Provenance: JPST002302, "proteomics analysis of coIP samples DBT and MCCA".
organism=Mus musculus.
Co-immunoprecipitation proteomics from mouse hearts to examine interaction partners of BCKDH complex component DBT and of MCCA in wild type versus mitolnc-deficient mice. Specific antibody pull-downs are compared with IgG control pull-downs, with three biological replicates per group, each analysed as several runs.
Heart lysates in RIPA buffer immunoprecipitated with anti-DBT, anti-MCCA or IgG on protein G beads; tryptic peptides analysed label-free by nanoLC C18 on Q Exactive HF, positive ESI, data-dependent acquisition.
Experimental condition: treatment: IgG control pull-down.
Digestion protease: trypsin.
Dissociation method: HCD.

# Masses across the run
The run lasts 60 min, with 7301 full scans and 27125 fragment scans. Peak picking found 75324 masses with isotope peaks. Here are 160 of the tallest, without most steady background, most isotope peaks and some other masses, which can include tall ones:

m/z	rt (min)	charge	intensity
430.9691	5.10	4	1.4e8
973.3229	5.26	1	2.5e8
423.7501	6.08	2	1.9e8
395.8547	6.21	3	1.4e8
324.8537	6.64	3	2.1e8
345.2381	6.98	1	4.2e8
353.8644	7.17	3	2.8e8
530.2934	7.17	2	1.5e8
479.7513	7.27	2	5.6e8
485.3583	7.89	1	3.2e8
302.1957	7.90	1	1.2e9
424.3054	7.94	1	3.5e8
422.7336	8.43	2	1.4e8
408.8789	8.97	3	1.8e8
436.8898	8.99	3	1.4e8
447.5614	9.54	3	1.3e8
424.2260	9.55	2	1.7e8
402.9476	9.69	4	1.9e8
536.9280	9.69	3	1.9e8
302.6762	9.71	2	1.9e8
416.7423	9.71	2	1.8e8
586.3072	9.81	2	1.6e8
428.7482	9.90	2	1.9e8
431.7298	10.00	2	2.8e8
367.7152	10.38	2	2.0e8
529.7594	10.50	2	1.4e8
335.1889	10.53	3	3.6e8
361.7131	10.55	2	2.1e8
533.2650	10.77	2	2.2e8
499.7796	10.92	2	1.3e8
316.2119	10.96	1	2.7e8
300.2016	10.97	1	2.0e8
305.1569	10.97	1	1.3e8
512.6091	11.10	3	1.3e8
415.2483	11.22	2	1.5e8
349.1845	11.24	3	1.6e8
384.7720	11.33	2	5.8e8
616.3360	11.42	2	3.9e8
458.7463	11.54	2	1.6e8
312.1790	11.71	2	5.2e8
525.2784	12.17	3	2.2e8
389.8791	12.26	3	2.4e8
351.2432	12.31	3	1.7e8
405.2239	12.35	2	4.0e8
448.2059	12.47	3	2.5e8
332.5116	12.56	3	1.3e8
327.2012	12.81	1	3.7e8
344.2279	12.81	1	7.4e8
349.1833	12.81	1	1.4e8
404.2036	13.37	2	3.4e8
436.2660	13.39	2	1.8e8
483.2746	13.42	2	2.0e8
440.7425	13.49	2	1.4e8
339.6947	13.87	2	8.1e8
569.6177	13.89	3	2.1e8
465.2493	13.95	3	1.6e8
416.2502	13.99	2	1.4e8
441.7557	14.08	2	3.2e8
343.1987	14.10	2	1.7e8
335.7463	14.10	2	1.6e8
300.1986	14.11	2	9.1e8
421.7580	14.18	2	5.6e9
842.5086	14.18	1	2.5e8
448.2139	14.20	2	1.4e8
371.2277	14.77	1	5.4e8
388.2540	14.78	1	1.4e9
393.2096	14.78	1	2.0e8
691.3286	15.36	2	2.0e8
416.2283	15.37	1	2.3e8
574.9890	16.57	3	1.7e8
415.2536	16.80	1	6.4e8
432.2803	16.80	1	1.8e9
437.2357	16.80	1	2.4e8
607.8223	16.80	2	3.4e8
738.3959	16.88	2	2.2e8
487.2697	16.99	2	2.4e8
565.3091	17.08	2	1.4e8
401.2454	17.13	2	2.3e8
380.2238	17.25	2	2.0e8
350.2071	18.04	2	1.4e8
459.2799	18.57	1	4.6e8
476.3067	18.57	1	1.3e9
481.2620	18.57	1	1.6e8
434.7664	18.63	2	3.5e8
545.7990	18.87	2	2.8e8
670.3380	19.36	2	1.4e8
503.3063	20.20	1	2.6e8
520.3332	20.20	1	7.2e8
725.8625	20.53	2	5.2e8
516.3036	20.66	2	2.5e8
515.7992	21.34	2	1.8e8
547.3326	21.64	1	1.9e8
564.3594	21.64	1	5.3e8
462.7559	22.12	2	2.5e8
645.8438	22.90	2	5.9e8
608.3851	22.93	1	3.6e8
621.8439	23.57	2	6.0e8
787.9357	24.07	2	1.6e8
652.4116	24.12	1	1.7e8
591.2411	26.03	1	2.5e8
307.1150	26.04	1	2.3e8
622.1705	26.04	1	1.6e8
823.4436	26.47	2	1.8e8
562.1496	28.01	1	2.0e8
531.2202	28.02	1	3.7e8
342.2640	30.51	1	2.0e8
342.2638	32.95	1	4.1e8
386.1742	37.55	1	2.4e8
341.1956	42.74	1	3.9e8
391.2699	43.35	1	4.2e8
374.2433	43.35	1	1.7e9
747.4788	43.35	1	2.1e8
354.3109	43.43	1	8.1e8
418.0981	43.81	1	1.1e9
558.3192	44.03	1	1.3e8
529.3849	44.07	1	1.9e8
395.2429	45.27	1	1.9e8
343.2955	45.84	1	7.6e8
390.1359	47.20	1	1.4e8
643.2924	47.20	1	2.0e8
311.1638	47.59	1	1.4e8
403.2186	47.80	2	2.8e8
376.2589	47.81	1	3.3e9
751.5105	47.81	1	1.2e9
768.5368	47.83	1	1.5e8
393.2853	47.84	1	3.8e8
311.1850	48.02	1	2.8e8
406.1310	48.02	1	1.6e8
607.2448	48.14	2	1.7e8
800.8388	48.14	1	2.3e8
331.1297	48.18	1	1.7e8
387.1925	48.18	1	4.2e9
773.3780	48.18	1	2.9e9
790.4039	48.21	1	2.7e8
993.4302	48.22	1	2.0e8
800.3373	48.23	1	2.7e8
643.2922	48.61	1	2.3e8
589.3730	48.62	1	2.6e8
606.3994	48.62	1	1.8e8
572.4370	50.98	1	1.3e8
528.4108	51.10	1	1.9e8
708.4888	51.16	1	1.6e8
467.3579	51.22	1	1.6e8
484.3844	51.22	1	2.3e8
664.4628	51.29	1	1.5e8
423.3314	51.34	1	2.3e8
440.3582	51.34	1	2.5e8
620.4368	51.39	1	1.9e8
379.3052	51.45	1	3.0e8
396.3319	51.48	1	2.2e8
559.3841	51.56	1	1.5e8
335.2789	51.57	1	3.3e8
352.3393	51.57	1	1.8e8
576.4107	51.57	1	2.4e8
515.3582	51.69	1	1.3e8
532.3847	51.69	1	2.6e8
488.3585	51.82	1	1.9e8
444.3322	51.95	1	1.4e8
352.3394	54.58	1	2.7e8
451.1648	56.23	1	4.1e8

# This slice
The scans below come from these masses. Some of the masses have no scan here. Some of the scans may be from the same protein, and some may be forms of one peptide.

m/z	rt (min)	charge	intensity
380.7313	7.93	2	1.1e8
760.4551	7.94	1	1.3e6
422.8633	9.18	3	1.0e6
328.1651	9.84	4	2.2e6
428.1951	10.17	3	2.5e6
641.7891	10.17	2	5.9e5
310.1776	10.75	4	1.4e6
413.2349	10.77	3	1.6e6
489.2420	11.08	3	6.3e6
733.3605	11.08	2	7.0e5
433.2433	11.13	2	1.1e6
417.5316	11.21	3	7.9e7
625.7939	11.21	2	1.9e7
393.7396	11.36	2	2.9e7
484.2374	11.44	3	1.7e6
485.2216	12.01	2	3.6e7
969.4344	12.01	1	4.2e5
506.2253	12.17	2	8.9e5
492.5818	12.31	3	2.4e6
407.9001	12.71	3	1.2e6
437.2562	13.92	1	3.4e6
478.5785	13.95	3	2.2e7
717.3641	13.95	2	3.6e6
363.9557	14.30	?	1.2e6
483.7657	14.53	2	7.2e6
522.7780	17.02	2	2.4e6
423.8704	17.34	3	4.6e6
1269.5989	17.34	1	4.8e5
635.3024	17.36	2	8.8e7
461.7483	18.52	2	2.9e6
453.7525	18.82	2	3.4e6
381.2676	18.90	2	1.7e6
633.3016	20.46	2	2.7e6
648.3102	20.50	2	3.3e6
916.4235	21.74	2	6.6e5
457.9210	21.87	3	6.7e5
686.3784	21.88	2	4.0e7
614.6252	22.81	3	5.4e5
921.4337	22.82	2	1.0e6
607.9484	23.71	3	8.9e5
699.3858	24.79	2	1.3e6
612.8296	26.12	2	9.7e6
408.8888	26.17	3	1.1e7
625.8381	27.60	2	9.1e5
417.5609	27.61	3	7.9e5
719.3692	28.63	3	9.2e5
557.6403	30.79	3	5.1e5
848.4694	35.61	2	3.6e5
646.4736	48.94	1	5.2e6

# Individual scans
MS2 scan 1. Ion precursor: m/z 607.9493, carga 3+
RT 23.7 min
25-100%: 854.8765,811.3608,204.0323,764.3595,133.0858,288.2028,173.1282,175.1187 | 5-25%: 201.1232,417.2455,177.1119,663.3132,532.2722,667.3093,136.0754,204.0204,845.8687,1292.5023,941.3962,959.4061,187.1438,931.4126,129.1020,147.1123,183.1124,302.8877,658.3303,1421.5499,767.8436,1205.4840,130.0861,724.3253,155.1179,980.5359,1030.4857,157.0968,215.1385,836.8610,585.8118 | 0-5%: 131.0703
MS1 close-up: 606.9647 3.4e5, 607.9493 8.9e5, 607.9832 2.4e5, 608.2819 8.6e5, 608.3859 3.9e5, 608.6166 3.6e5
Leading candidate: not identified

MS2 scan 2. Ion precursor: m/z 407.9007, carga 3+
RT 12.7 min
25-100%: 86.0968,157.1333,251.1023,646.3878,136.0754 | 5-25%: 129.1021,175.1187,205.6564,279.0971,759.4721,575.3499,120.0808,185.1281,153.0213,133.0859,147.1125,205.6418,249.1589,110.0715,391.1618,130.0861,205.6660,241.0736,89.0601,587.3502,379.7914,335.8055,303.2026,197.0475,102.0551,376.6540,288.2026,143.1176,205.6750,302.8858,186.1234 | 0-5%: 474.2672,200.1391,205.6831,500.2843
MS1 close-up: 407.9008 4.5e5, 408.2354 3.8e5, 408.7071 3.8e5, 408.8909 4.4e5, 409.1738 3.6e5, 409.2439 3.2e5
Leading candidate: ALDYIASK(cam)GVK
Chance of being right: 0.70
Next best: none found
Fragment annotation:
- y1, 147.11
- y3, 303.20
- y5, 575.35
- y6, 646.39
- y7, 759.47
- b2, 185.13
- y1-H2O, 129.10
- y1-NH3, 130.09
- a2, 157.13
- internal DY-CO, 251.10
- internal DY, 279.10
- immonium L/I, 86.10
- immonium Y, 136.08

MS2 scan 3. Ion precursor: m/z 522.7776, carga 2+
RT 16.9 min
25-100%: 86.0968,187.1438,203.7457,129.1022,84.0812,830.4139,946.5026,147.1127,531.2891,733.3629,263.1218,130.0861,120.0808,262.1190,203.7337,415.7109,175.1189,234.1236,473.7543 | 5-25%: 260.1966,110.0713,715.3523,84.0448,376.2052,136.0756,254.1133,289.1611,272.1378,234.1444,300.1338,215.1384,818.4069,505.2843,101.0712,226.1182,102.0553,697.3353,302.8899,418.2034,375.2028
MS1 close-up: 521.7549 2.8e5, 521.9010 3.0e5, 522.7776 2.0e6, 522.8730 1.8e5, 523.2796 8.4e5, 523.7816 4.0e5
Leading candidate: TIPW(ox)LENR
Chance of being right: 0.75
Next best: none found
Fragment annotation:
- y1, 175.12
- y2, 289.16
- y3, 418.20
- y4, 531.29
- y5, 733.36
- y6, 830.41
- y6 2+, 415.71
- b2, 215.14
- y2-NH3, 272.14
- y5-H2O, 715.35
- a2, 187.14
- immonium E-H2O, 84.04
- immonium L/I, 86.10
- immonium E, 102.06

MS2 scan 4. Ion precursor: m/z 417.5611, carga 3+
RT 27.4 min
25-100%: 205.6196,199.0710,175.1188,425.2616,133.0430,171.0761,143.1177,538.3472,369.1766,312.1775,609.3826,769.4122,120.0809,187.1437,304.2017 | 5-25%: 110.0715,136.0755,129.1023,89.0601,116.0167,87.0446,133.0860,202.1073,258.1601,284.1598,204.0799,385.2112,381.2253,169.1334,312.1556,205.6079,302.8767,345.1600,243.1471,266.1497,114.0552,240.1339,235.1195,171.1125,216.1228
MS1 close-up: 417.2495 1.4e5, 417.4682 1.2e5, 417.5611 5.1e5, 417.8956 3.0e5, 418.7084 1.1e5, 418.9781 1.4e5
Leading candidate: (+26)-DGLGLC(cam)ALIHR
Chance of being right: 0.90
Next best: none found
Fragment annotation:
- y1, 175.12
- y2, 312.18
- y3, 425.26
- y4, 538.35
- y5, 609.38
- y6, 769.41
- y6 2+, 385.21
- b2, 199.07
- b3, 312.16
- b4, 369.18
- a1, 114.06
- a2, 171.08
- a3, 284.16
- internal GL-CO, 143.12
- internal GL, 171.11
- internal LC(cam)A, 345.16
- immonium H, 110.07
- immonium C(cam), 133.04

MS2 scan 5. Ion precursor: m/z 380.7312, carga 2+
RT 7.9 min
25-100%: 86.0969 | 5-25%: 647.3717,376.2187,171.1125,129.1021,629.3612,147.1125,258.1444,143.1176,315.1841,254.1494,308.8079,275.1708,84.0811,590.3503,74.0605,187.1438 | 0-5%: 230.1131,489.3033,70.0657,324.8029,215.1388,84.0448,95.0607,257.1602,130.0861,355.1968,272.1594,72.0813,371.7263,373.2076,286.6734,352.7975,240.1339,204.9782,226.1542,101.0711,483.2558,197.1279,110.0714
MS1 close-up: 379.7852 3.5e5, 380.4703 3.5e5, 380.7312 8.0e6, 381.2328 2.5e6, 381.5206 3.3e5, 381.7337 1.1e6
Leading candidate: LGTLTQK
Chance of being right: 0.99
Next best: none found
Fragment annotation:
- y1, 147.11
- y2, 275.17
- y3, 376.22
- y4, 489.30
- y5, 590.35
- y6, 647.37
- b2, 171.11
- b3, 272.16
- y1-H2O, 129.10
- y1-NH3, 130.09
- y2-H2O, 257.16
- y2-NH3, 258.14
- y5-H2O 2+, 286.67
- y6-H2O, 629.36
- y6-H2O 2+, 315.18
- b3-H2O, 254.15
- a2, 143.12
- precursor-H2O 2+, 371.73
- internal TL-CO, 187.14
- internal TL-H2O, 197.13
- internal TL, 215.14
- internal TQ, 230.11
- internal GTLT, 373.21
- immonium T, 74.06
- immonium Q-NH3, 84.04
- immonium K-NH3, 84.08
- immonium L/I, 86.10
- immonium Q, 101.07

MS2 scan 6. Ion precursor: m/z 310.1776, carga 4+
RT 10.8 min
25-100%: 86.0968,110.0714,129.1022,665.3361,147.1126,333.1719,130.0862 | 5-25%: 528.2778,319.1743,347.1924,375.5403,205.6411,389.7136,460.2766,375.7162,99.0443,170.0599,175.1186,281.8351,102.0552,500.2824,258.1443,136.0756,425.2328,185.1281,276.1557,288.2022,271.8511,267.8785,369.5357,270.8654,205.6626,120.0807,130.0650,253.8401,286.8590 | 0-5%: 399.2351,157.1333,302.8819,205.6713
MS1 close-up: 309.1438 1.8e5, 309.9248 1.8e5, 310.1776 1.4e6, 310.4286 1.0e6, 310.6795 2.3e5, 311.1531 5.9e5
Leading candidate: LERLEHLAEK
Chance of being right: 0.99
Next best: none found
Fragment annotation:
- y1, 147.11
- y2, 276.16
- y3, 347.19
- y4, 460.28
- y9 3+, 375.54
- b3, 399.24
- b6 2+, 389.71
- y1-H2O, 129.10
- y1-NH3, 130.09
- y2-H2O, 258.14
- internal LA-CO, 157.13
- internal LA, 185.13
- internal ERLE, 528.28
- immonium L/I, 86.10
- immonium E, 102.06
- immonium H, 110.07

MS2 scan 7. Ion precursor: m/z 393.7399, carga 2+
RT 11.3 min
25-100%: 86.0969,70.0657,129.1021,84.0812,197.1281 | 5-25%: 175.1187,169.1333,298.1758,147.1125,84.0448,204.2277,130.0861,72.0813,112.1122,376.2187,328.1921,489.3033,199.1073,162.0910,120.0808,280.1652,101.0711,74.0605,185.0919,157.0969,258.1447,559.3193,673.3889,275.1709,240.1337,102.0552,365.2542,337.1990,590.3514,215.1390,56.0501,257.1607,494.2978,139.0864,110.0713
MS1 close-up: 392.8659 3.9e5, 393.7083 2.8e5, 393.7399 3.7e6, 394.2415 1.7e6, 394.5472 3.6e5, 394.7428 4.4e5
Leading candidate: no reliable match

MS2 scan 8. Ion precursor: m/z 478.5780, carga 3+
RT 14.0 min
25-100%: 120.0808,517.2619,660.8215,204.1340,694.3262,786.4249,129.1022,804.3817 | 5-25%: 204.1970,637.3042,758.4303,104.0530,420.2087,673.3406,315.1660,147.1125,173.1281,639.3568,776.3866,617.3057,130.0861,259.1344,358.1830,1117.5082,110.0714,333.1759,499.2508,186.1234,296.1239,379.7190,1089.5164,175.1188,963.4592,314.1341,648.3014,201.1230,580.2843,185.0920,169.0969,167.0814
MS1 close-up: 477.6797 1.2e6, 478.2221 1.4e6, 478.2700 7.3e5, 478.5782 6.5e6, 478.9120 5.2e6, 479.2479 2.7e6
Leading candidate: ISNRPAFMPSEGK
Chance of being right: 0.99
Next best: none found
Fragment annotation:
- y1, 147.11
- y2, 204.13
- y3, 333.18
- y4, 420.21
- y5, 517.26
- y5 2+, 259.13
- y6, 648.30
- y9, 963.46
- y11 2+, 617.31
- y12 2+, 660.82
- b2, 201.12
- b3, 315.17
- b6, 639.36
- b7, 786.42
- y1-H2O, 129.10
- y1-NH3, 130.09
- y2-H2O, 186.12
- y5-H2O, 499.25
- a2, 173.13
- a7, 758.43
- internal PS-H2O, 167.08
- internal PA, 169.10
- internal PS, 185.09
- internal PSE-H2O, 296.12
- internal PSE, 314.13
- internal SNR, 358.18
- immonium M, 104.05
- immonium F, 120.08

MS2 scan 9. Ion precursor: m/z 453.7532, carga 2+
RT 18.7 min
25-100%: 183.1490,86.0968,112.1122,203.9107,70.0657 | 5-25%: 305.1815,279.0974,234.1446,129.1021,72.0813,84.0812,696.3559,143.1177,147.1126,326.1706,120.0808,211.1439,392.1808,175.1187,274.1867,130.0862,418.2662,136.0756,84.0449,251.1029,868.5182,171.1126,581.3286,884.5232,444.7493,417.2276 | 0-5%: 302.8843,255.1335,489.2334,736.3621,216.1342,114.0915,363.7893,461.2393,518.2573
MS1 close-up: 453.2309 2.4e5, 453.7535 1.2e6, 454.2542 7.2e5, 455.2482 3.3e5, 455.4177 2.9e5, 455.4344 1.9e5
Leading candidate: (+26)-ALDYIASK
Chance of being right: 0.90
Next best: none found
Fragment annotation:
- y1, 147.11
- y2, 234.14
- y3, 305.18
- y4, 418.27
- y5, 581.33
- y6, 696.36
- b2, 211.14
- b3, 326.17
- b4, 489.23
- y1-H2O, 129.10
- y1-NH3, 130.09
- y2-H2O, 216.13
- a1, 70.07
- a2, 183.15
- a4, 461.24
- precursor-H2O 2+, 444.75
- internal DY-CO, 251.10
- internal DY, 279.10
- internal LDY, 392.18
- immonium K-NH3, 84.08
- immonium L/I, 86.10
- immonium Y, 136.08

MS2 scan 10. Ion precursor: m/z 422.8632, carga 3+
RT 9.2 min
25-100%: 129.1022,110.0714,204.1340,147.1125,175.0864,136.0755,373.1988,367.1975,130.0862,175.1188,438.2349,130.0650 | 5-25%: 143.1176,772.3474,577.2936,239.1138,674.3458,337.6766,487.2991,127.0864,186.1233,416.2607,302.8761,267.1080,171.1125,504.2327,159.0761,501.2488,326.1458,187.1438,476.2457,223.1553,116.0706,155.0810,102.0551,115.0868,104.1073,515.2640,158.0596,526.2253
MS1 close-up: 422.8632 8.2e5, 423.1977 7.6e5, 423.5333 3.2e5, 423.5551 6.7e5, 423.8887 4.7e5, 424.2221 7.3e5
Leading candidate: ASTHETW(ox)AYGK
Chance of being right: 0.70
Next best: none found
Fragment annotation:
- y1, 147.11
- y2, 204.13
- y3, 367.20
- y4, 438.23
- y8 2+, 504.23
- b2, 159.08
- b5, 526.23
- y1-H2O, 129.10
- y1-NH3, 130.09
- y2-H2O, 186.12
- internal STH, 326.15
- immonium E, 102.06
- immonium H, 110.07
- immonium Y, 136.08

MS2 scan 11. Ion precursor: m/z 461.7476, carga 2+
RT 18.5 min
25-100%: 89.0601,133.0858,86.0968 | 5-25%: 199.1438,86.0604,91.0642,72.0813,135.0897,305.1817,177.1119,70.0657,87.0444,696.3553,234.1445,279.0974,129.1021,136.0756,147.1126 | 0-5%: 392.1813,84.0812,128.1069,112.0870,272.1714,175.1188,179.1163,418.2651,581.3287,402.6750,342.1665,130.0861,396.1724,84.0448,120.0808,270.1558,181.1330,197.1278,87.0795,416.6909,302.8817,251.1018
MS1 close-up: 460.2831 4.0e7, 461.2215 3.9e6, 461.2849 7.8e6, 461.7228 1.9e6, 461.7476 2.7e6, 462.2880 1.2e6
Compared with scan 9, this peptide measures about 15.99 Da heavier. Shared peaks include scan 9's y1, y2, y3, y4, y5 and y6. Moved by the same mass: that scan's b3 to 342.17.
Leading candidate: (ac)-ALDYIASK
Chance of being right: 0.75
Next best: none found
Fragment annotation:
- y1, 147.11
- y2, 234.14
- y3, 305.18
- y4, 418.27
- y5, 581.33
- y6, 696.36
- b3, 342.17
- y1-H2O, 129.10
- y1-NH3, 130.09
- a1, 86.06
- a2, 199.14
- internal LDY, 392.18
- immonium K-NH3, 84.08
- immonium L/I, 86.10
- immonium Y, 136.08

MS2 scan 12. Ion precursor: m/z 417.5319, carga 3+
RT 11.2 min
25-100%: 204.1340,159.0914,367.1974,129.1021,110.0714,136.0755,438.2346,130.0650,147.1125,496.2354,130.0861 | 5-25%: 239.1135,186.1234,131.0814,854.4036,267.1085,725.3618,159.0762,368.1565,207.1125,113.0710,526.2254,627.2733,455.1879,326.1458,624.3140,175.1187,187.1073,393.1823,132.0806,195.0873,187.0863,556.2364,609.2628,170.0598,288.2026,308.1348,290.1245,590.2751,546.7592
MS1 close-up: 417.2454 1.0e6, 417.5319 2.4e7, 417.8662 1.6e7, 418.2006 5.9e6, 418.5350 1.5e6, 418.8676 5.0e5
Leading candidate: ASTHETWAYGK
Chance of being right: 0.99
Next best: none found
Fragment annotation:
- y1, 147.11
- y2, 204.13
- y3, 367.20
- y4, 438.23
- y5, 624.31
- y6, 725.36
- y7, 854.40
- y8 2+, 496.24
- y9 2+, 546.76
- y10 2+, 590.28
- b2, 159.08
- b5, 526.23
- b6, 627.27
- y1-H2O, 129.10
- y1-NH3, 130.09
- y2-H2O, 186.12
- y2-NH3, 187.11
- b6-H2O, 609.26
- a2, 131.08
- internal TH, 239.11
- internal HE, 267.11
- internal STH-H2O, 308.13
- internal STH, 326.15
- internal THE, 368.16
- internal STHE, 455.19
- immonium H, 110.07
- immonium Y, 136.08
- immonium W, 159.09

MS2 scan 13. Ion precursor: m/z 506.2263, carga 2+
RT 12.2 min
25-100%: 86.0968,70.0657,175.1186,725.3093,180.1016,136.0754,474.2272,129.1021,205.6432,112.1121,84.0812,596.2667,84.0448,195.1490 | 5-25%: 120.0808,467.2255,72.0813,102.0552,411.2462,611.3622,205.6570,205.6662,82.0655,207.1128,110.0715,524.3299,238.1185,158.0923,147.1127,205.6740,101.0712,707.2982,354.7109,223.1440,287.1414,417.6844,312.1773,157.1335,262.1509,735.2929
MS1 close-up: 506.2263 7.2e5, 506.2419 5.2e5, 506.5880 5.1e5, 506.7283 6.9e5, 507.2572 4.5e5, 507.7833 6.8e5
Leading candidate: (+26)-LM(ox)EEYER
Chance of being right: 0.90
Next best: none found
Fragment annotation:
- y1, 175.12
- y3, 467.23
- y4, 596.27
- y5, 725.31
- b2, 287.14
- y1-NH3, 158.09
- y5-H2O, 707.30
- b2-CH4SO, 223.14
- a1, 112.11
- precursor-CH4SO 2+, 474.23
- immonium E-H2O, 84.04
- immonium L/I, 86.10
- immonium E, 102.06
- immonium Y, 136.08

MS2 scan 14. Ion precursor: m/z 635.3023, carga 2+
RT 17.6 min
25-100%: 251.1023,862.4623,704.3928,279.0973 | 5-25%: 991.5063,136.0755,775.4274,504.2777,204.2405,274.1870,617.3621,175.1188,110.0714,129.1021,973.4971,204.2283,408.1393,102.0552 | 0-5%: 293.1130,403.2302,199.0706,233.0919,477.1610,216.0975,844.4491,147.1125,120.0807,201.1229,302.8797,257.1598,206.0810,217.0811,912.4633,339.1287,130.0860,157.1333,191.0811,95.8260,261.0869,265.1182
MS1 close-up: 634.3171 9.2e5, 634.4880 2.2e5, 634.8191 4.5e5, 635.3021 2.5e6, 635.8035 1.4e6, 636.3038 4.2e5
Leading candidate: DYESASLTEVR
Chance of being right: 0.99
Next best: none found
Fragment annotation:
- y1, 175.12
- y2, 274.19
- y3, 403.23
- y4, 504.28
- y5, 617.36
- y6, 704.39
- y7, 775.43
- y8, 862.46
- y9, 991.51
- b2, 279.10
- b3, 408.14
- y2-NH3, 257.16
- y8-H2O, 844.45
- y9-H2O, 973.50
- b2-H2O, 261.09
- b4-H2O, 477.16
- a2, 251.10
- internal ES-H2O, 199.07
- internal SL, 201.12
- internal ES, 217.08
- internal YE-CO, 265.12
- internal YE, 293.11
- immonium E, 102.06
- immonium Y, 136.08

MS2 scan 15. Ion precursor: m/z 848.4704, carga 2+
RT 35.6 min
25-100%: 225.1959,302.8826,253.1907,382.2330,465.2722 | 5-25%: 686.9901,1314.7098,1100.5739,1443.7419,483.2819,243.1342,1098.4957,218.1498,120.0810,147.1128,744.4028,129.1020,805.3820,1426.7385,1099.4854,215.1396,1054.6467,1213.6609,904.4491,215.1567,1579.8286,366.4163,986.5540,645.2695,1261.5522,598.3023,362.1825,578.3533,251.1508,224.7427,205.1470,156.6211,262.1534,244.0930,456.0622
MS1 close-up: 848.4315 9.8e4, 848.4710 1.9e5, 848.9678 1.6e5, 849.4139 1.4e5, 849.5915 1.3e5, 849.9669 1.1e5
Leading candidate: (+26)-LLETIDQLHLEFAK
Chance of being right: 0.80
Next best: none found
Fragment annotation:
- y1, 147.11
- y2, 218.15
- y6, 744.40
- y9, 1100.57
- y10, 1213.66
- y11, 1314.71
- y12, 1443.74
- b2, 253.19
- b3, 382.23
- b4, 483.28
- y1-H2O, 129.10
- b4-H2O, 465.27
- b5-H2O, 578.35
- a2, 225.20
- internal TI, 215.14
- internal LE, 243.13
- internal DQ, 244.09
- internal LH, 251.15
- immonium F, 120.08

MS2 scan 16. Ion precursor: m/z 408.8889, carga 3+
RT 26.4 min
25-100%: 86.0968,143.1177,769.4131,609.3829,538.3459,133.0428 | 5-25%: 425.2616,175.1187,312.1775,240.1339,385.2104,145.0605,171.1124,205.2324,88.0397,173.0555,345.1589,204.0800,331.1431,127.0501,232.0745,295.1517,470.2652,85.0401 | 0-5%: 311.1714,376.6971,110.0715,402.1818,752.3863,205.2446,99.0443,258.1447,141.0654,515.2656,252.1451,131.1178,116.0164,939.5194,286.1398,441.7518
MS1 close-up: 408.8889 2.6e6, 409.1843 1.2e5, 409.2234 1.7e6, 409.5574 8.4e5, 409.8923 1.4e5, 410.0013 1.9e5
Compared with scan 4, the neutral mass is about 26.02 Da lighter. Shared peaks include that scan's y1, y2, y3, y4, y5, y6 and y6 2+. Moved by the same mass: scan 4's b2 to 173.06, b3 to 286.14.
Leading candidate: DGLGLC(cam)ALIHR
Chance of being right: 0.99
Next best: none found
Fragment annotation:
- y1, 175.12
- y2, 312.18
- y3, 425.26
- y4, 538.35
- y5, 609.38
- y6, 769.41
- y6 2+, 385.21
- y7 2+, 441.75
- y8, 939.52
- y8 2+, 470.27
- b2, 173.06
- b3, 286.14
- y2-NH3, 295.15
- y6-NH3, 752.39
- y6-NH3 2+, 376.70
- a1, 88.04
- a2, 145.06
- a3, 258.14
- internal GL-CO, 143.12
- internal GL, 171.11
- internal C(cam)A-CO, 204.08
- internal C(cam)A, 232.07
- internal GLC(cam), 331.14
- internal LC(cam)A, 345.16
- internal GLC(cam)A, 402.18
- immonium L/I, 86.10
- immonium H, 110.07
- immonium C(cam), 133.04

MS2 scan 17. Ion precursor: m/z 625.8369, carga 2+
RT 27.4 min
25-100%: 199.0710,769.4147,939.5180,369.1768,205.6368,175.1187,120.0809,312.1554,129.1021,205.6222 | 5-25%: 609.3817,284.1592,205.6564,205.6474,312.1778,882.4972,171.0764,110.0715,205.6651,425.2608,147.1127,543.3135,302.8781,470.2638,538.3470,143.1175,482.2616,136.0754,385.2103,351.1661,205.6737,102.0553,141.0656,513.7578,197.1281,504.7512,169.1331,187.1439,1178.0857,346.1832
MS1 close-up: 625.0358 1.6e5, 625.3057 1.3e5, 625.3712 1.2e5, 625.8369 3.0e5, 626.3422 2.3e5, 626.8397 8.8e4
The same neutral mass as scan 4, at another charge and at about the same time. Recurring here: that scan's b4, y1, y2, y3, y4, y5, y6 and y6 2+.
Leading candidate: (+26)-DGLGLC(cam)ALIHR
Chance of being right: 0.85
Next best: none found
Fragment annotation:
- y1, 175.12
- y2, 312.18
- y3, 425.26
- y4, 538.35
- y5, 609.38
- y6, 769.41
- y6 2+, 385.21
- y7, 882.50
- y8, 939.52
- y8 2+, 470.26
- b2, 199.07
- b3, 312.16
- b4, 369.18
- b5, 482.26
- b4-H2O, 351.17
- a2, 171.08
- a3, 284.16
- immonium H, 110.07

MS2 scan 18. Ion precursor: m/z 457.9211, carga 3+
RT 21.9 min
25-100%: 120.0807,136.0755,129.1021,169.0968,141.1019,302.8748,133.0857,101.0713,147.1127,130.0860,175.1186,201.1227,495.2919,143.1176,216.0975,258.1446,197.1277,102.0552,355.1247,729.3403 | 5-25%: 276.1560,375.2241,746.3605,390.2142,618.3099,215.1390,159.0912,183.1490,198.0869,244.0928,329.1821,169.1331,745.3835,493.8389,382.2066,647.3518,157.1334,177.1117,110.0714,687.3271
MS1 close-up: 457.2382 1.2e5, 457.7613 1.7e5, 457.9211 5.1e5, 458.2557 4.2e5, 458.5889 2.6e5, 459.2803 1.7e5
Leading candidate: QSILAIQNEVEK
Chance of being right: 0.99
Next best: none found
Fragment annotation:
- y1, 147.11
- y2, 276.16
- y3, 375.22
- y5, 618.31
- b2, 216.10
- b3, 329.18
- y1-H2O, 129.10
- y1-NH3, 130.09
- y2-H2O, 258.14
- y6-NH3, 729.34
- b2-H2O, 198.09
- b5-H2O, 495.29
- a1, 101.07
- immonium E, 102.06

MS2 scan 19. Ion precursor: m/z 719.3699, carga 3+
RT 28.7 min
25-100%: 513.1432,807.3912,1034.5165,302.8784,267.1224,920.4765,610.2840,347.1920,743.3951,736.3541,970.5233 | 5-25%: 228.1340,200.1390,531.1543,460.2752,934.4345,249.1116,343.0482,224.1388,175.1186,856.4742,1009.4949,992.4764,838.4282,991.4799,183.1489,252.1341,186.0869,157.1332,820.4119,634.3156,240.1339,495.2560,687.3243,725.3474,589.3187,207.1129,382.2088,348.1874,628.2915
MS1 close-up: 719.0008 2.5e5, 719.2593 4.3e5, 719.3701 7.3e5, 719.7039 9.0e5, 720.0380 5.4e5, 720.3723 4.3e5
Leading candidate: (ac)-LNKDDPIGNINLAM(ox)EIAEK
Chance of being right: 0.80
Next best: LNK(ac)DDPIGNINLAM(ox)EIAEK 0.10
Localization is not certain.
Fragment annotation (first sequence):
- y3, 347.19
- y4, 460.28
- y5, 589.32
- y6, 736.35
- y7, 807.39
- y8, 920.48
- y9, 1034.52
- b5, 628.29
- b6, 725.35
- b7, 838.43
- b9, 1009.49
- y7-CH4SO, 743.40
- y8-CH4SO, 856.47
- y9-CH4SO, 970.52
- b2-H2O, 252.13
- b4-H2O, 495.26
- b5-H2O, 610.28
- b7-H2O, 820.41
- b9-H2O, 991.48
- b9-NH3, 992.48
- internal NI-CO, 200.14
- internal NI, 228.13
- internal PIGN, 382.21

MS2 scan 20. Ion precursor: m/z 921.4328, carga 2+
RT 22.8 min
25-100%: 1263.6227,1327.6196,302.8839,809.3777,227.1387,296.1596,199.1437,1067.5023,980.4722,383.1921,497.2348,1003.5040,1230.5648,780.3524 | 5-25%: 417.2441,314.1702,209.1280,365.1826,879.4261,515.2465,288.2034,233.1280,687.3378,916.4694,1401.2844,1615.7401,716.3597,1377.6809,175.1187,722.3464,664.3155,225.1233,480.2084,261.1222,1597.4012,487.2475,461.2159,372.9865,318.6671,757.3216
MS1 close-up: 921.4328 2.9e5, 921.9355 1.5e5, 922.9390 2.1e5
Leading candidate: (+26)-ISSSNPYSTVTM(ox)DELR
Chance of being right: 0.90
Next best: none found
Fragment annotation:
- y1, 175.12
- y2, 288.20
- y3, 417.24
- y6, 780.35
- y7, 879.43
- y8, 980.47
- y9, 1067.50
- y10, 1230.56
- y11, 1327.62
- y11 2+, 664.32
- y14, 1615.74
- b2, 227.14
- b3, 314.17
- b5, 515.25
- y6-CH4SO, 716.36
- y8-CH4SO, 916.47
- y9-CH4SO, 1003.50
- y11-CH4SO, 1263.62
- b2-H2O, 209.13
- b3-H2O, 296.16
- b4-H2O, 383.19
- b5-H2O, 497.23
- a2, 199.14
- a5, 487.25
- internal PY-CO, 233.13
- internal PY, 261.12

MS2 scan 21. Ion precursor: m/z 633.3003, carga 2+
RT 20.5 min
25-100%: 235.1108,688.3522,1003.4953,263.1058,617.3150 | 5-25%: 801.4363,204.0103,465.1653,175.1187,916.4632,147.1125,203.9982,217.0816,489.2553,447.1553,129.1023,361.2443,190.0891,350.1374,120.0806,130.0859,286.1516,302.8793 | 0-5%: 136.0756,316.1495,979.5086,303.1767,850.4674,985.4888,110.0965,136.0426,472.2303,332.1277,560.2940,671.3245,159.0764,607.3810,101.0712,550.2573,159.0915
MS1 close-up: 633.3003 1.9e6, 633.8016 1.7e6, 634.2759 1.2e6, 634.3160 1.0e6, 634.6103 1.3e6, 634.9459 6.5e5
Leading candidate: M(diox)VSDIAGAWQR
Chance of being right: 0.85
Next best: none found
Fragment annotation:
- y1, 175.12
- y2, 303.18
- y3, 489.26
- y4, 560.29
- y5, 617.32
- y6, 688.35
- y7, 801.44
- y8, 916.46
- y9, 1003.50
- b2, 263.11
- b3, 350.14
- b4, 465.17
- y2-NH3, 286.15
- y3-NH3, 472.23
- y6-NH3, 671.32
- y9-H2O, 985.49
- b3-H2O, 332.13
- b4-H2O, 447.16
- a1, 136.04
- a2, 235.11
- internal SDI, 316.15
- immonium Q, 101.07
- immonium W, 159.09

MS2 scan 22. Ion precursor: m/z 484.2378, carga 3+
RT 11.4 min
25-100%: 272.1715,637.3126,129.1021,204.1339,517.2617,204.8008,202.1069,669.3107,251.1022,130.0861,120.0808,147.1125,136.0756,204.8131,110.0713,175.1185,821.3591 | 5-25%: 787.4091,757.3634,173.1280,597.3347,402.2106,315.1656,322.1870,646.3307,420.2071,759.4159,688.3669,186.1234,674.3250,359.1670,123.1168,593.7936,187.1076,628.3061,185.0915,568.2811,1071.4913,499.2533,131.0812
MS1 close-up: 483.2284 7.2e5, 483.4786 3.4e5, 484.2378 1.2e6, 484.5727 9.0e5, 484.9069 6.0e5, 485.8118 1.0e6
Against scan 8, the neutral mass is about 16.98 Da heavier. Shared peaks include that scan's y1, y2, y4 and y5. Moved by the same mass, divided by the ion's charge: scan 8's y12 2+ to 669.31.
Leading candidate: ISN(deam)RPAFM(ox)PSEGK
Chance of being right: 0.95
Next best: none found
Fragment annotation:
- y1, 147.11
- y2, 204.13
- y4, 420.21
- y5, 517.26
- y10 2+, 568.28
- y12 2+, 669.31
- b7, 787.41
- y1-H2O, 129.10
- y1-NH3, 130.09
- y2-H2O, 186.12
- y2-NH3, 187.11
- y3-H2O, 315.17
- y5-H2O, 499.25
- y12-CH4SO 2+, 637.31
- a2, 173.13
- a7, 759.42
- internal SN(deam)R, 359.17
- immonium F, 120.08

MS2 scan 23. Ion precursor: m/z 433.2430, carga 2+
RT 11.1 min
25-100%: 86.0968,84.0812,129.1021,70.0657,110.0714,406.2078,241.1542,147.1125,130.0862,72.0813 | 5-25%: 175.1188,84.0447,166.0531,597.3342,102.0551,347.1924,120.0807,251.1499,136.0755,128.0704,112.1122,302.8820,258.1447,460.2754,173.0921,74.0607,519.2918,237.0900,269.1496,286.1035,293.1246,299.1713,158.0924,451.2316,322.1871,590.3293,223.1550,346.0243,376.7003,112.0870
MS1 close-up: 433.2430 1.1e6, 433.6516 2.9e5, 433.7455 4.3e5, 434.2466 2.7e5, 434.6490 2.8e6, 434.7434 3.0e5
Against scan 6, the neutral mass is about 372.21 Da lighter. Recurring here: scan 6's y1, y3 and y4.
Leading candidate: (+26)-LEHLAEK
Chance of being right: 0.70
Next best: none found
Fragment annotation:
- y1, 147.11
- y3, 347.19
- y4, 460.28
- y5, 597.33
- y5 2+, 299.17
- b2, 269.15
- b3, 406.21
- b4, 519.29
- b5, 590.33
- y1-H2O, 129.10
- y1-NH3, 130.09
- y2-H2O, 258.14
- a1, 112.11
- a2, 241.15
- internal HL-CO, 223.16
- internal HL, 251.15
- internal HLA, 322.19
- internal EHLA, 451.23
- immonium E-H2O, 84.04
- immonium K-NH3, 84.08
- immonium L/I, 86.10
- immonium E, 102.06
- immonium H, 110.07

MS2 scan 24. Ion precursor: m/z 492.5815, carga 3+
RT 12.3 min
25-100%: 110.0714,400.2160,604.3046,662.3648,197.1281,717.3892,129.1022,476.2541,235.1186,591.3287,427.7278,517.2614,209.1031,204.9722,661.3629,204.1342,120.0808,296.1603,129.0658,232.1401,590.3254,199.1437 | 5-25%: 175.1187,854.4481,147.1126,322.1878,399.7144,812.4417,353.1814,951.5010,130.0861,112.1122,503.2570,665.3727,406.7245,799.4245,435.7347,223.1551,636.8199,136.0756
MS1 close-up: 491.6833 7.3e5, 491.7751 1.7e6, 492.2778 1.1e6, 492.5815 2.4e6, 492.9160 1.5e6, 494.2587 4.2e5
Leading candidate: (+26)-ISNRPAFM(ox)PSEGK
Chance of being right: 0.35
Next best: none found
Fragment annotation:
- y1, 147.11
- y2, 204.13
- y5, 517.26
- b6, 665.37
- b7, 812.44
- b7 2+, 406.72
- y1-H2O, 129.10
- y1-NH3, 130.09
- a1, 112.11
- a2, 199.14
- immonium F, 120.08

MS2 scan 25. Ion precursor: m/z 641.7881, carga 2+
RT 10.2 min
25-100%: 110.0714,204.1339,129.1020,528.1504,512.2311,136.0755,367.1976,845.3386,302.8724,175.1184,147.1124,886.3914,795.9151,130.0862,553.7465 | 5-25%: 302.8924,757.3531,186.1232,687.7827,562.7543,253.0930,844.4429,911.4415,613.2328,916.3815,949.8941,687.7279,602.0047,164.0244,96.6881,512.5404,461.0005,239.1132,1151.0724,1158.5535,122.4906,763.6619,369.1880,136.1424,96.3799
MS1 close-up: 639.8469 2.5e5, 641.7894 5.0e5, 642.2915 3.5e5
Relative to scan 12, this peptide measures about 31.99 Da heavier. The peaks in common include that scan's y1, y2 and y3. Moved by the same mass, divided by the ion's charge: scan 12's y6 to 757.35, y7 to 886.39, y8 2+ to 512.23, y9 2+ to 562.75.
Leading candidate: ASTHETW(diox)AYGK
Chance of being right: 0.85
Next best: none found
Fragment annotation:
- y1, 147.11
- y2, 204.13
- y3, 367.20
- y6, 757.35
- y7, 886.39
- y8 2+, 512.23
- y9 2+, 562.75
- b7, 845.34
- b8, 916.38
- y1-H2O, 129.10
- y1-NH3, 130.09
- y2-H2O, 186.12
- y9-H2O 2+, 553.75
- internal TH, 239.11
- immonium H, 110.07
- immonium Y, 136.08

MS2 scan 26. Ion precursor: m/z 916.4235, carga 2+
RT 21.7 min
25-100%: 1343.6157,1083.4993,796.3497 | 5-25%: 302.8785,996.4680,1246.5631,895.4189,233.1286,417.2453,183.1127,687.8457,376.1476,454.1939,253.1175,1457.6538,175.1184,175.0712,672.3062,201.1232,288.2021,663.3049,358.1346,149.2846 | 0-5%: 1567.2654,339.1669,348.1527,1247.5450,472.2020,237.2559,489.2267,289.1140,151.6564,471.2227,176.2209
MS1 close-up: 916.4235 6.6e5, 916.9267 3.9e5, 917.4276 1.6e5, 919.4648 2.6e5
Compared with scan 20, the neutral mass is about 10.02 Da lighter. The peaks in common include that scan's y1, y2 and y3.
Leading candidate: ISSSNPYSTVTM(diox)DELR
Chance of being right: 0.80
Next best: none found
Fragment annotation:
- y1, 175.12
- y2, 288.20
- y3, 417.25
- y6, 796.35
- y7, 895.42
- y8, 996.47
- y9, 1083.50
- y10, 1246.56
- y11, 1343.62
- y11 2+, 672.31
- y12, 1457.65
- b2, 201.12
- b5, 489.23
- y11-H2O 2+, 663.30
- b2-H2O, 183.11
- b5-H2O, 471.22
- b5-NH3, 472.20
- internal SS, 175.07
- internal SSN, 289.11
- internal PYS, 348.15
- internal SSSN, 376.15

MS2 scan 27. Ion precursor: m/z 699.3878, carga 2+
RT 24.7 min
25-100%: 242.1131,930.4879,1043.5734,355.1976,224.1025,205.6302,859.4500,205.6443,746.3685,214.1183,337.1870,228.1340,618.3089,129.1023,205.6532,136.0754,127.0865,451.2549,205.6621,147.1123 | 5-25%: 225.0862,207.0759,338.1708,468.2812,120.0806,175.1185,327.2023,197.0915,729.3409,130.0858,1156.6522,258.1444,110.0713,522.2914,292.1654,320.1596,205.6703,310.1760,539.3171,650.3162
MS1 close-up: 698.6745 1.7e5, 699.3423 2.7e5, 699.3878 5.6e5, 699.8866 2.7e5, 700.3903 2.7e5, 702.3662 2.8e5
Compared with scan 18, this peptide measures about 26.02 Da heavier. Shared peaks include that scan's y1 and y5. Shifted by that mass: that scan's b2 to 242.11, b3 to 355.20.
Leading candidate: (+26)-QSILAIQNEVEK
Chance of being right: 0.75
Next best: none found
Fragment annotation:
- y1, 147.11
- y5, 618.31
- y6, 746.37
- y7, 859.45
- y8, 930.49
- y9, 1043.57
- y9 2+, 522.29
- y10, 1156.65
- b2, 242.11
- b3, 355.20
- b4, 468.28
- b5, 539.32
- y1-H2O, 129.10
- y1-NH3, 130.09
- y2-H2O, 258.14
- y6-NH3, 729.34
- b2-H2O, 224.10
- b2-NH3, 225.09
- b3-H2O, 337.19
- b3-NH3, 338.17
- b4-NH3, 451.25
- a1, 127.09
- a2, 214.12
- a3, 327.20

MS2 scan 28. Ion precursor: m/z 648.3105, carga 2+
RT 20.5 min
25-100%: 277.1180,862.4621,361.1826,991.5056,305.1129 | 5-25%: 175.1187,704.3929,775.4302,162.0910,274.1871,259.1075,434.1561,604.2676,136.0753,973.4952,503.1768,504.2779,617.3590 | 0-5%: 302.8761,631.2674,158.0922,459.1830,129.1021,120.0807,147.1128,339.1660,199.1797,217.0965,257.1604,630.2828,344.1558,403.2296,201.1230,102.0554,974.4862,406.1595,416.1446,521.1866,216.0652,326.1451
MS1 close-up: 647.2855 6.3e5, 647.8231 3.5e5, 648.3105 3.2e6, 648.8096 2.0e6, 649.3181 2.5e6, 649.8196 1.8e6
Relative to scan 14, this peptide measures about 26.02 Da heavier. The peaks in common include that scan's y2, y3, y4, y5, y6, y7, y8 and y9. Shifted by that mass: scan 14's b2 to 305.11, b3 to 434.16.
Leading candidate: (+26)-DYESASLTEVR
Chance of being right: 0.75
Next best: none found
Fragment annotation:
- y1, 175.12
- y2, 274.19
- y3, 403.23
- y4, 504.28
- y5, 617.36
- y6, 704.39
- y7, 775.43
- y8, 862.46
- y9, 991.51
- b2, 305.11
- b3, 434.16
- b4, 521.19
- y1-NH3, 158.09
- y2-NH3, 257.16
- y9-H2O, 973.50
- y9-NH3, 974.49
- b3-H2O, 416.14
- b4-H2O, 503.18
- a2, 277.12
- a3, 406.16
- internal SL, 201.12
- immonium E, 102.06
- immonium Y, 136.08

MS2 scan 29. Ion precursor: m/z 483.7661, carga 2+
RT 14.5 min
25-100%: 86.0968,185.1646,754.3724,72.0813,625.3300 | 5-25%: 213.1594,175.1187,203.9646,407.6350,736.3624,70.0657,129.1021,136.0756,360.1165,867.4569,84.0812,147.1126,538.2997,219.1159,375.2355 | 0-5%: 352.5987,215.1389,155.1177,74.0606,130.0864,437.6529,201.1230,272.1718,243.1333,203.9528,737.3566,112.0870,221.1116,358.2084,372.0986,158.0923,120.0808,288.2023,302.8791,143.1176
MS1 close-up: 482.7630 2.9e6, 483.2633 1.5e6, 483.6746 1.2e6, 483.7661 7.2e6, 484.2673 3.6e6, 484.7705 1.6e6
Leading candidate: VIQ(deam)SYSIR
Chance of being right: 0.99
Next best: none found
Fragment annotation:
- y1, 175.12
- y2, 288.20
- y3, 375.24
- y4, 538.30
- y5, 625.33
- y6, 754.37
- y7, 867.46
- b2, 213.16
- y1-NH3, 158.09
- y3-NH3, 358.21
- y6-H2O, 736.36
- a2, 185.16
- internal SI, 201.12
- internal IQ(deam)-CO, 215.14
- internal IQ(deam), 243.13
- immonium V, 72.08
- immonium L/I, 86.10
- immonium R-NH3, 112.09
- immonium Y, 136.08

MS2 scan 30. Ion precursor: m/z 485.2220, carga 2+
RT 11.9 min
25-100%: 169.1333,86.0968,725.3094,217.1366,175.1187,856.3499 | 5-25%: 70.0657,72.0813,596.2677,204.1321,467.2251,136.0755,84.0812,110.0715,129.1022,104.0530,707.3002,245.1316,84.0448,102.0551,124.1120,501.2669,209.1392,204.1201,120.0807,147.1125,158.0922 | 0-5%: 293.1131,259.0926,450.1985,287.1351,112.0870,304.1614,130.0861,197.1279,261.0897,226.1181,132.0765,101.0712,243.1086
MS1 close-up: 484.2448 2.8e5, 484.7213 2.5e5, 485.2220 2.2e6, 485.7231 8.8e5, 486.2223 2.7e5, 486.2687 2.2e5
Against scan 13, this peptide measures about 42.01 Da lighter. The peaks in common include that scan's y1, y3, y4 and y5. Moved by the same mass: scan 13's b2 to 245.13.
Leading candidate: LMEEYER
Chance of being right: 0.99
Next best: none found
Fragment annotation:
- y1, 175.12
- y2, 304.16
- y3, 467.23
- y4, 596.27
- y5, 725.31
- y6, 856.35
- b2, 245.13
- y1-NH3, 158.09
- y2-NH3, 287.14
- y3-NH3, 450.20
- y5-H2O, 707.30
- a2, 217.14
- internal EE, 259.09
- internal ME, 261.09
- internal EY, 293.11
- immonium E-H2O, 84.04
- immonium L/I, 86.10
- immonium E, 102.06
- immonium M, 104.05
- immonium R-NH3, 112.09
- immonium Y, 136.08

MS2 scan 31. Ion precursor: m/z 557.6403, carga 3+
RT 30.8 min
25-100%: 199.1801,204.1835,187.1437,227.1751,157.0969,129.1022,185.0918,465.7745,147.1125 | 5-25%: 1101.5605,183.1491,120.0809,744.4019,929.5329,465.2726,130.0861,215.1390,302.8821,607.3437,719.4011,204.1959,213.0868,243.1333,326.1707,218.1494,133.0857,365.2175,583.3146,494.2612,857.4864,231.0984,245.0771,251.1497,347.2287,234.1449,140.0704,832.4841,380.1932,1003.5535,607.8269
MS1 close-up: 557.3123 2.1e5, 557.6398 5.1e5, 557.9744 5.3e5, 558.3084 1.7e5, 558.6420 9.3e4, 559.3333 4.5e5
Leading candidate: LLETIDQ(deam)LHLEFAK
Chance of being right: 0.95
Next best: none found
Fragment annotation:
- y1, 147.11
- y2, 218.15
- y3, 365.22
- y4, 494.26
- y5, 607.34
- y6, 744.40
- y7, 857.49
- y9, 1101.56
- y10 2+, 607.83
- b2, 227.18
- y1-H2O, 129.10
- y1-NH3, 130.09
- a2, 199.18
- internal Q(deam)LH, 380.19
- immonium F, 120.08

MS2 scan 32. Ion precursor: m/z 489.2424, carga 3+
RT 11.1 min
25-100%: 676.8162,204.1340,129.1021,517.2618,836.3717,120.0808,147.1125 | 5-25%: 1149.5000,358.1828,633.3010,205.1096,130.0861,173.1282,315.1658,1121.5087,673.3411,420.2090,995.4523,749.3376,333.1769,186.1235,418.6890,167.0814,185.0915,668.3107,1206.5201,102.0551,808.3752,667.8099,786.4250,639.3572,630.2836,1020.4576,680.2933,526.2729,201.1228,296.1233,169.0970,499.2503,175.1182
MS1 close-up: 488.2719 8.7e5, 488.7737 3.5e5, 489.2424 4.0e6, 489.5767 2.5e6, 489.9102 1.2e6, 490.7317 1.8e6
Against scan 8, this peptide measures about 31.99 Da heavier. Recurring here: scan 8's b3, b6, b7, y1, y2, y3, y4 and y5. Shifted by that mass, divided by the ion's charge: that scan's y6 to 680.29, y9 to 995.45, y11 2+ to 633.30, y12 2+ to 676.82.
Leading candidate: ISNRPAFM(diox)PSEGK
Chance of being right: 0.90
Next best: none found
Fragment annotation:
- y1, 147.11
- y2, 204.13
- y3, 333.18
- y4, 420.21
- y5, 517.26
- y6, 680.29
- y9, 995.45
- y11 2+, 633.30
- y12 2+, 676.82
- b2, 201.12
- b3, 315.17
- b6, 639.36
- b7, 786.43
- y1-H2O, 129.10
- y1-NH3, 130.09
- y2-H2O, 186.12
- y5-H2O, 499.25
- y12-H2O 2+, 667.81
- a2, 173.13
- internal PS-H2O, 167.08
- internal PA, 169.10
- internal PS, 185.09
- internal SNR, 358.18
- immonium E, 102.06
- immonium F, 120.08
- y12-H2O 2+ 13C, 668.31

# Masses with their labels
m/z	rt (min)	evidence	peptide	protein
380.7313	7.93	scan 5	LGTLTQK	Actn2 (or a close relative)
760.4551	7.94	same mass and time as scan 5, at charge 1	LGTLTQK	Actn2 (or a close relative)
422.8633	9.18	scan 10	ASTHETW(ox)AYGK (uncertain)	Actn2, if the peptide is right
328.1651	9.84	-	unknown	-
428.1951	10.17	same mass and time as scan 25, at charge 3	ASTHETW(diox)AYGK	Actn2
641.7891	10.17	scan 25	ASTHETW(diox)AYGK	Actn2
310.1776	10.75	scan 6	LERLEHLAEK	Actn2
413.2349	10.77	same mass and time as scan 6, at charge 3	LERLEHLAEK	Actn2
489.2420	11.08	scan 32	ISNRPAFM(diox)PSEGK	Actn2
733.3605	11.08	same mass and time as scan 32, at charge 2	ISNRPAFM(diox)PSEGK	Actn2
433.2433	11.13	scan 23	(+26)-LEHLAEK (uncertain)	Actn2, if the peptide is right
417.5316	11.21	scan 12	ASTHETWAYGK	Actn2
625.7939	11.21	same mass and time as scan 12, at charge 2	ASTHETWAYGK	Actn2
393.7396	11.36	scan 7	unknown	-
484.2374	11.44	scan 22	ISN(deam)RPAFM(ox)PSEGK	Actn2
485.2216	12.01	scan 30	LMEEYER	Actn2
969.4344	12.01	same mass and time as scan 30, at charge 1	LMEEYER	Actn2
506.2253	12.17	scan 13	(+26)-LM(ox)EEYER	Actn2
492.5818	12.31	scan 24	(+26)-ISNRPAFM(ox)PSEGK (only a guess)	Actn2, if the peptide is right
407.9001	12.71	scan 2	ALDYIASK(cam)GVK (uncertain)	Actn2, if the peptide is right
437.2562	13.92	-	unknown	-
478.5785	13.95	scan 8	ISNRPAFMPSEGK	Actn2
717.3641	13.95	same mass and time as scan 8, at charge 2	ISNRPAFMPSEGK	Actn2
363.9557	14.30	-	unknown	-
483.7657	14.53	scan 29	VIQ(deam)SYSIR	Actn2
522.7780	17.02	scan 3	TIPW(ox)LENR (uncertain)	Actn2 (or a close relative), if the peptide is right
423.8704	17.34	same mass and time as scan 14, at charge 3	DYESASLTEVR	Actn2
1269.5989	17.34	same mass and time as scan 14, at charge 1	DYESASLTEVR	Actn2
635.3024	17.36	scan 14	DYESASLTEVR	Actn2
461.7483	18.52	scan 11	(ac)-ALDYIASK (uncertain)	Actn2, if the peptide is right
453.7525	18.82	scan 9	(+26)-ALDYIASK	Actn2
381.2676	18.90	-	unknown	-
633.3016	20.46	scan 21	M(diox)VSDIAGAWQR	Actn2
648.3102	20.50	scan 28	(+26)-DYESASLTEVR (uncertain)	Actn2, if the peptide is right
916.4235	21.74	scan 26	ISSSNPYSTVTM(diox)DELR (uncertain)	Actn2, if the peptide is right
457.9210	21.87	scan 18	QSILAIQNEVEK	Actn2
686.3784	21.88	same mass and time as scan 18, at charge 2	QSILAIQNEVEK	Actn2
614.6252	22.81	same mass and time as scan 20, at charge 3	(+26)-ISSSNPYSTVTM(ox)DELR	Actn2
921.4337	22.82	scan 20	(+26)-ISSSNPYSTVTM(ox)DELR	Actn2
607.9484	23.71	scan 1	unknown	-
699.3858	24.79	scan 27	(+26)-QSILAIQNEVEK (uncertain)	Actn2, if the peptide is right
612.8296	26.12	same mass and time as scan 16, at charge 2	DGLGLC(cam)ALIHR	Actn2
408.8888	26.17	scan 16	DGLGLC(cam)ALIHR	Actn2
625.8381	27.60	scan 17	(+26)-DGLGLC(cam)ALIHR	Actn2
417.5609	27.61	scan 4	(+26)-DGLGLC(cam)ALIHR	Actn2
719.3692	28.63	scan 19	(ac)-LNKDDPIGNINLAM(ox)EIAEK (site uncertain)	Actn2
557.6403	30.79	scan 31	LLETIDQ(deam)LHLEFAK	Actn2
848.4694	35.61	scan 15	(+26)-LLETIDQLHLEFAK (uncertain)	Actn2, if the peptide is right
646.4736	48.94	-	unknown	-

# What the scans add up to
- Scans 4, 5, 6, 8, 9, 12, 13, 14, 16, 17, 18, 19, 20, 21, 22, 25, 29, 30, 31 and 32: 14 peptides of Alpha-actinin-2 (Actn2, Q9JI91). These scans cover residues 103-110, 182-192, 203-221, 282-288, 354-377, 396-405, 410-420, 428-438, 493-499, 510-523 and 573-608 of its 894 residues. 1 of the peptides could also come from a close relative. Scans 2, 3, 10, 11, 15, 23, 24, 26, 27 and 28 may belong here too.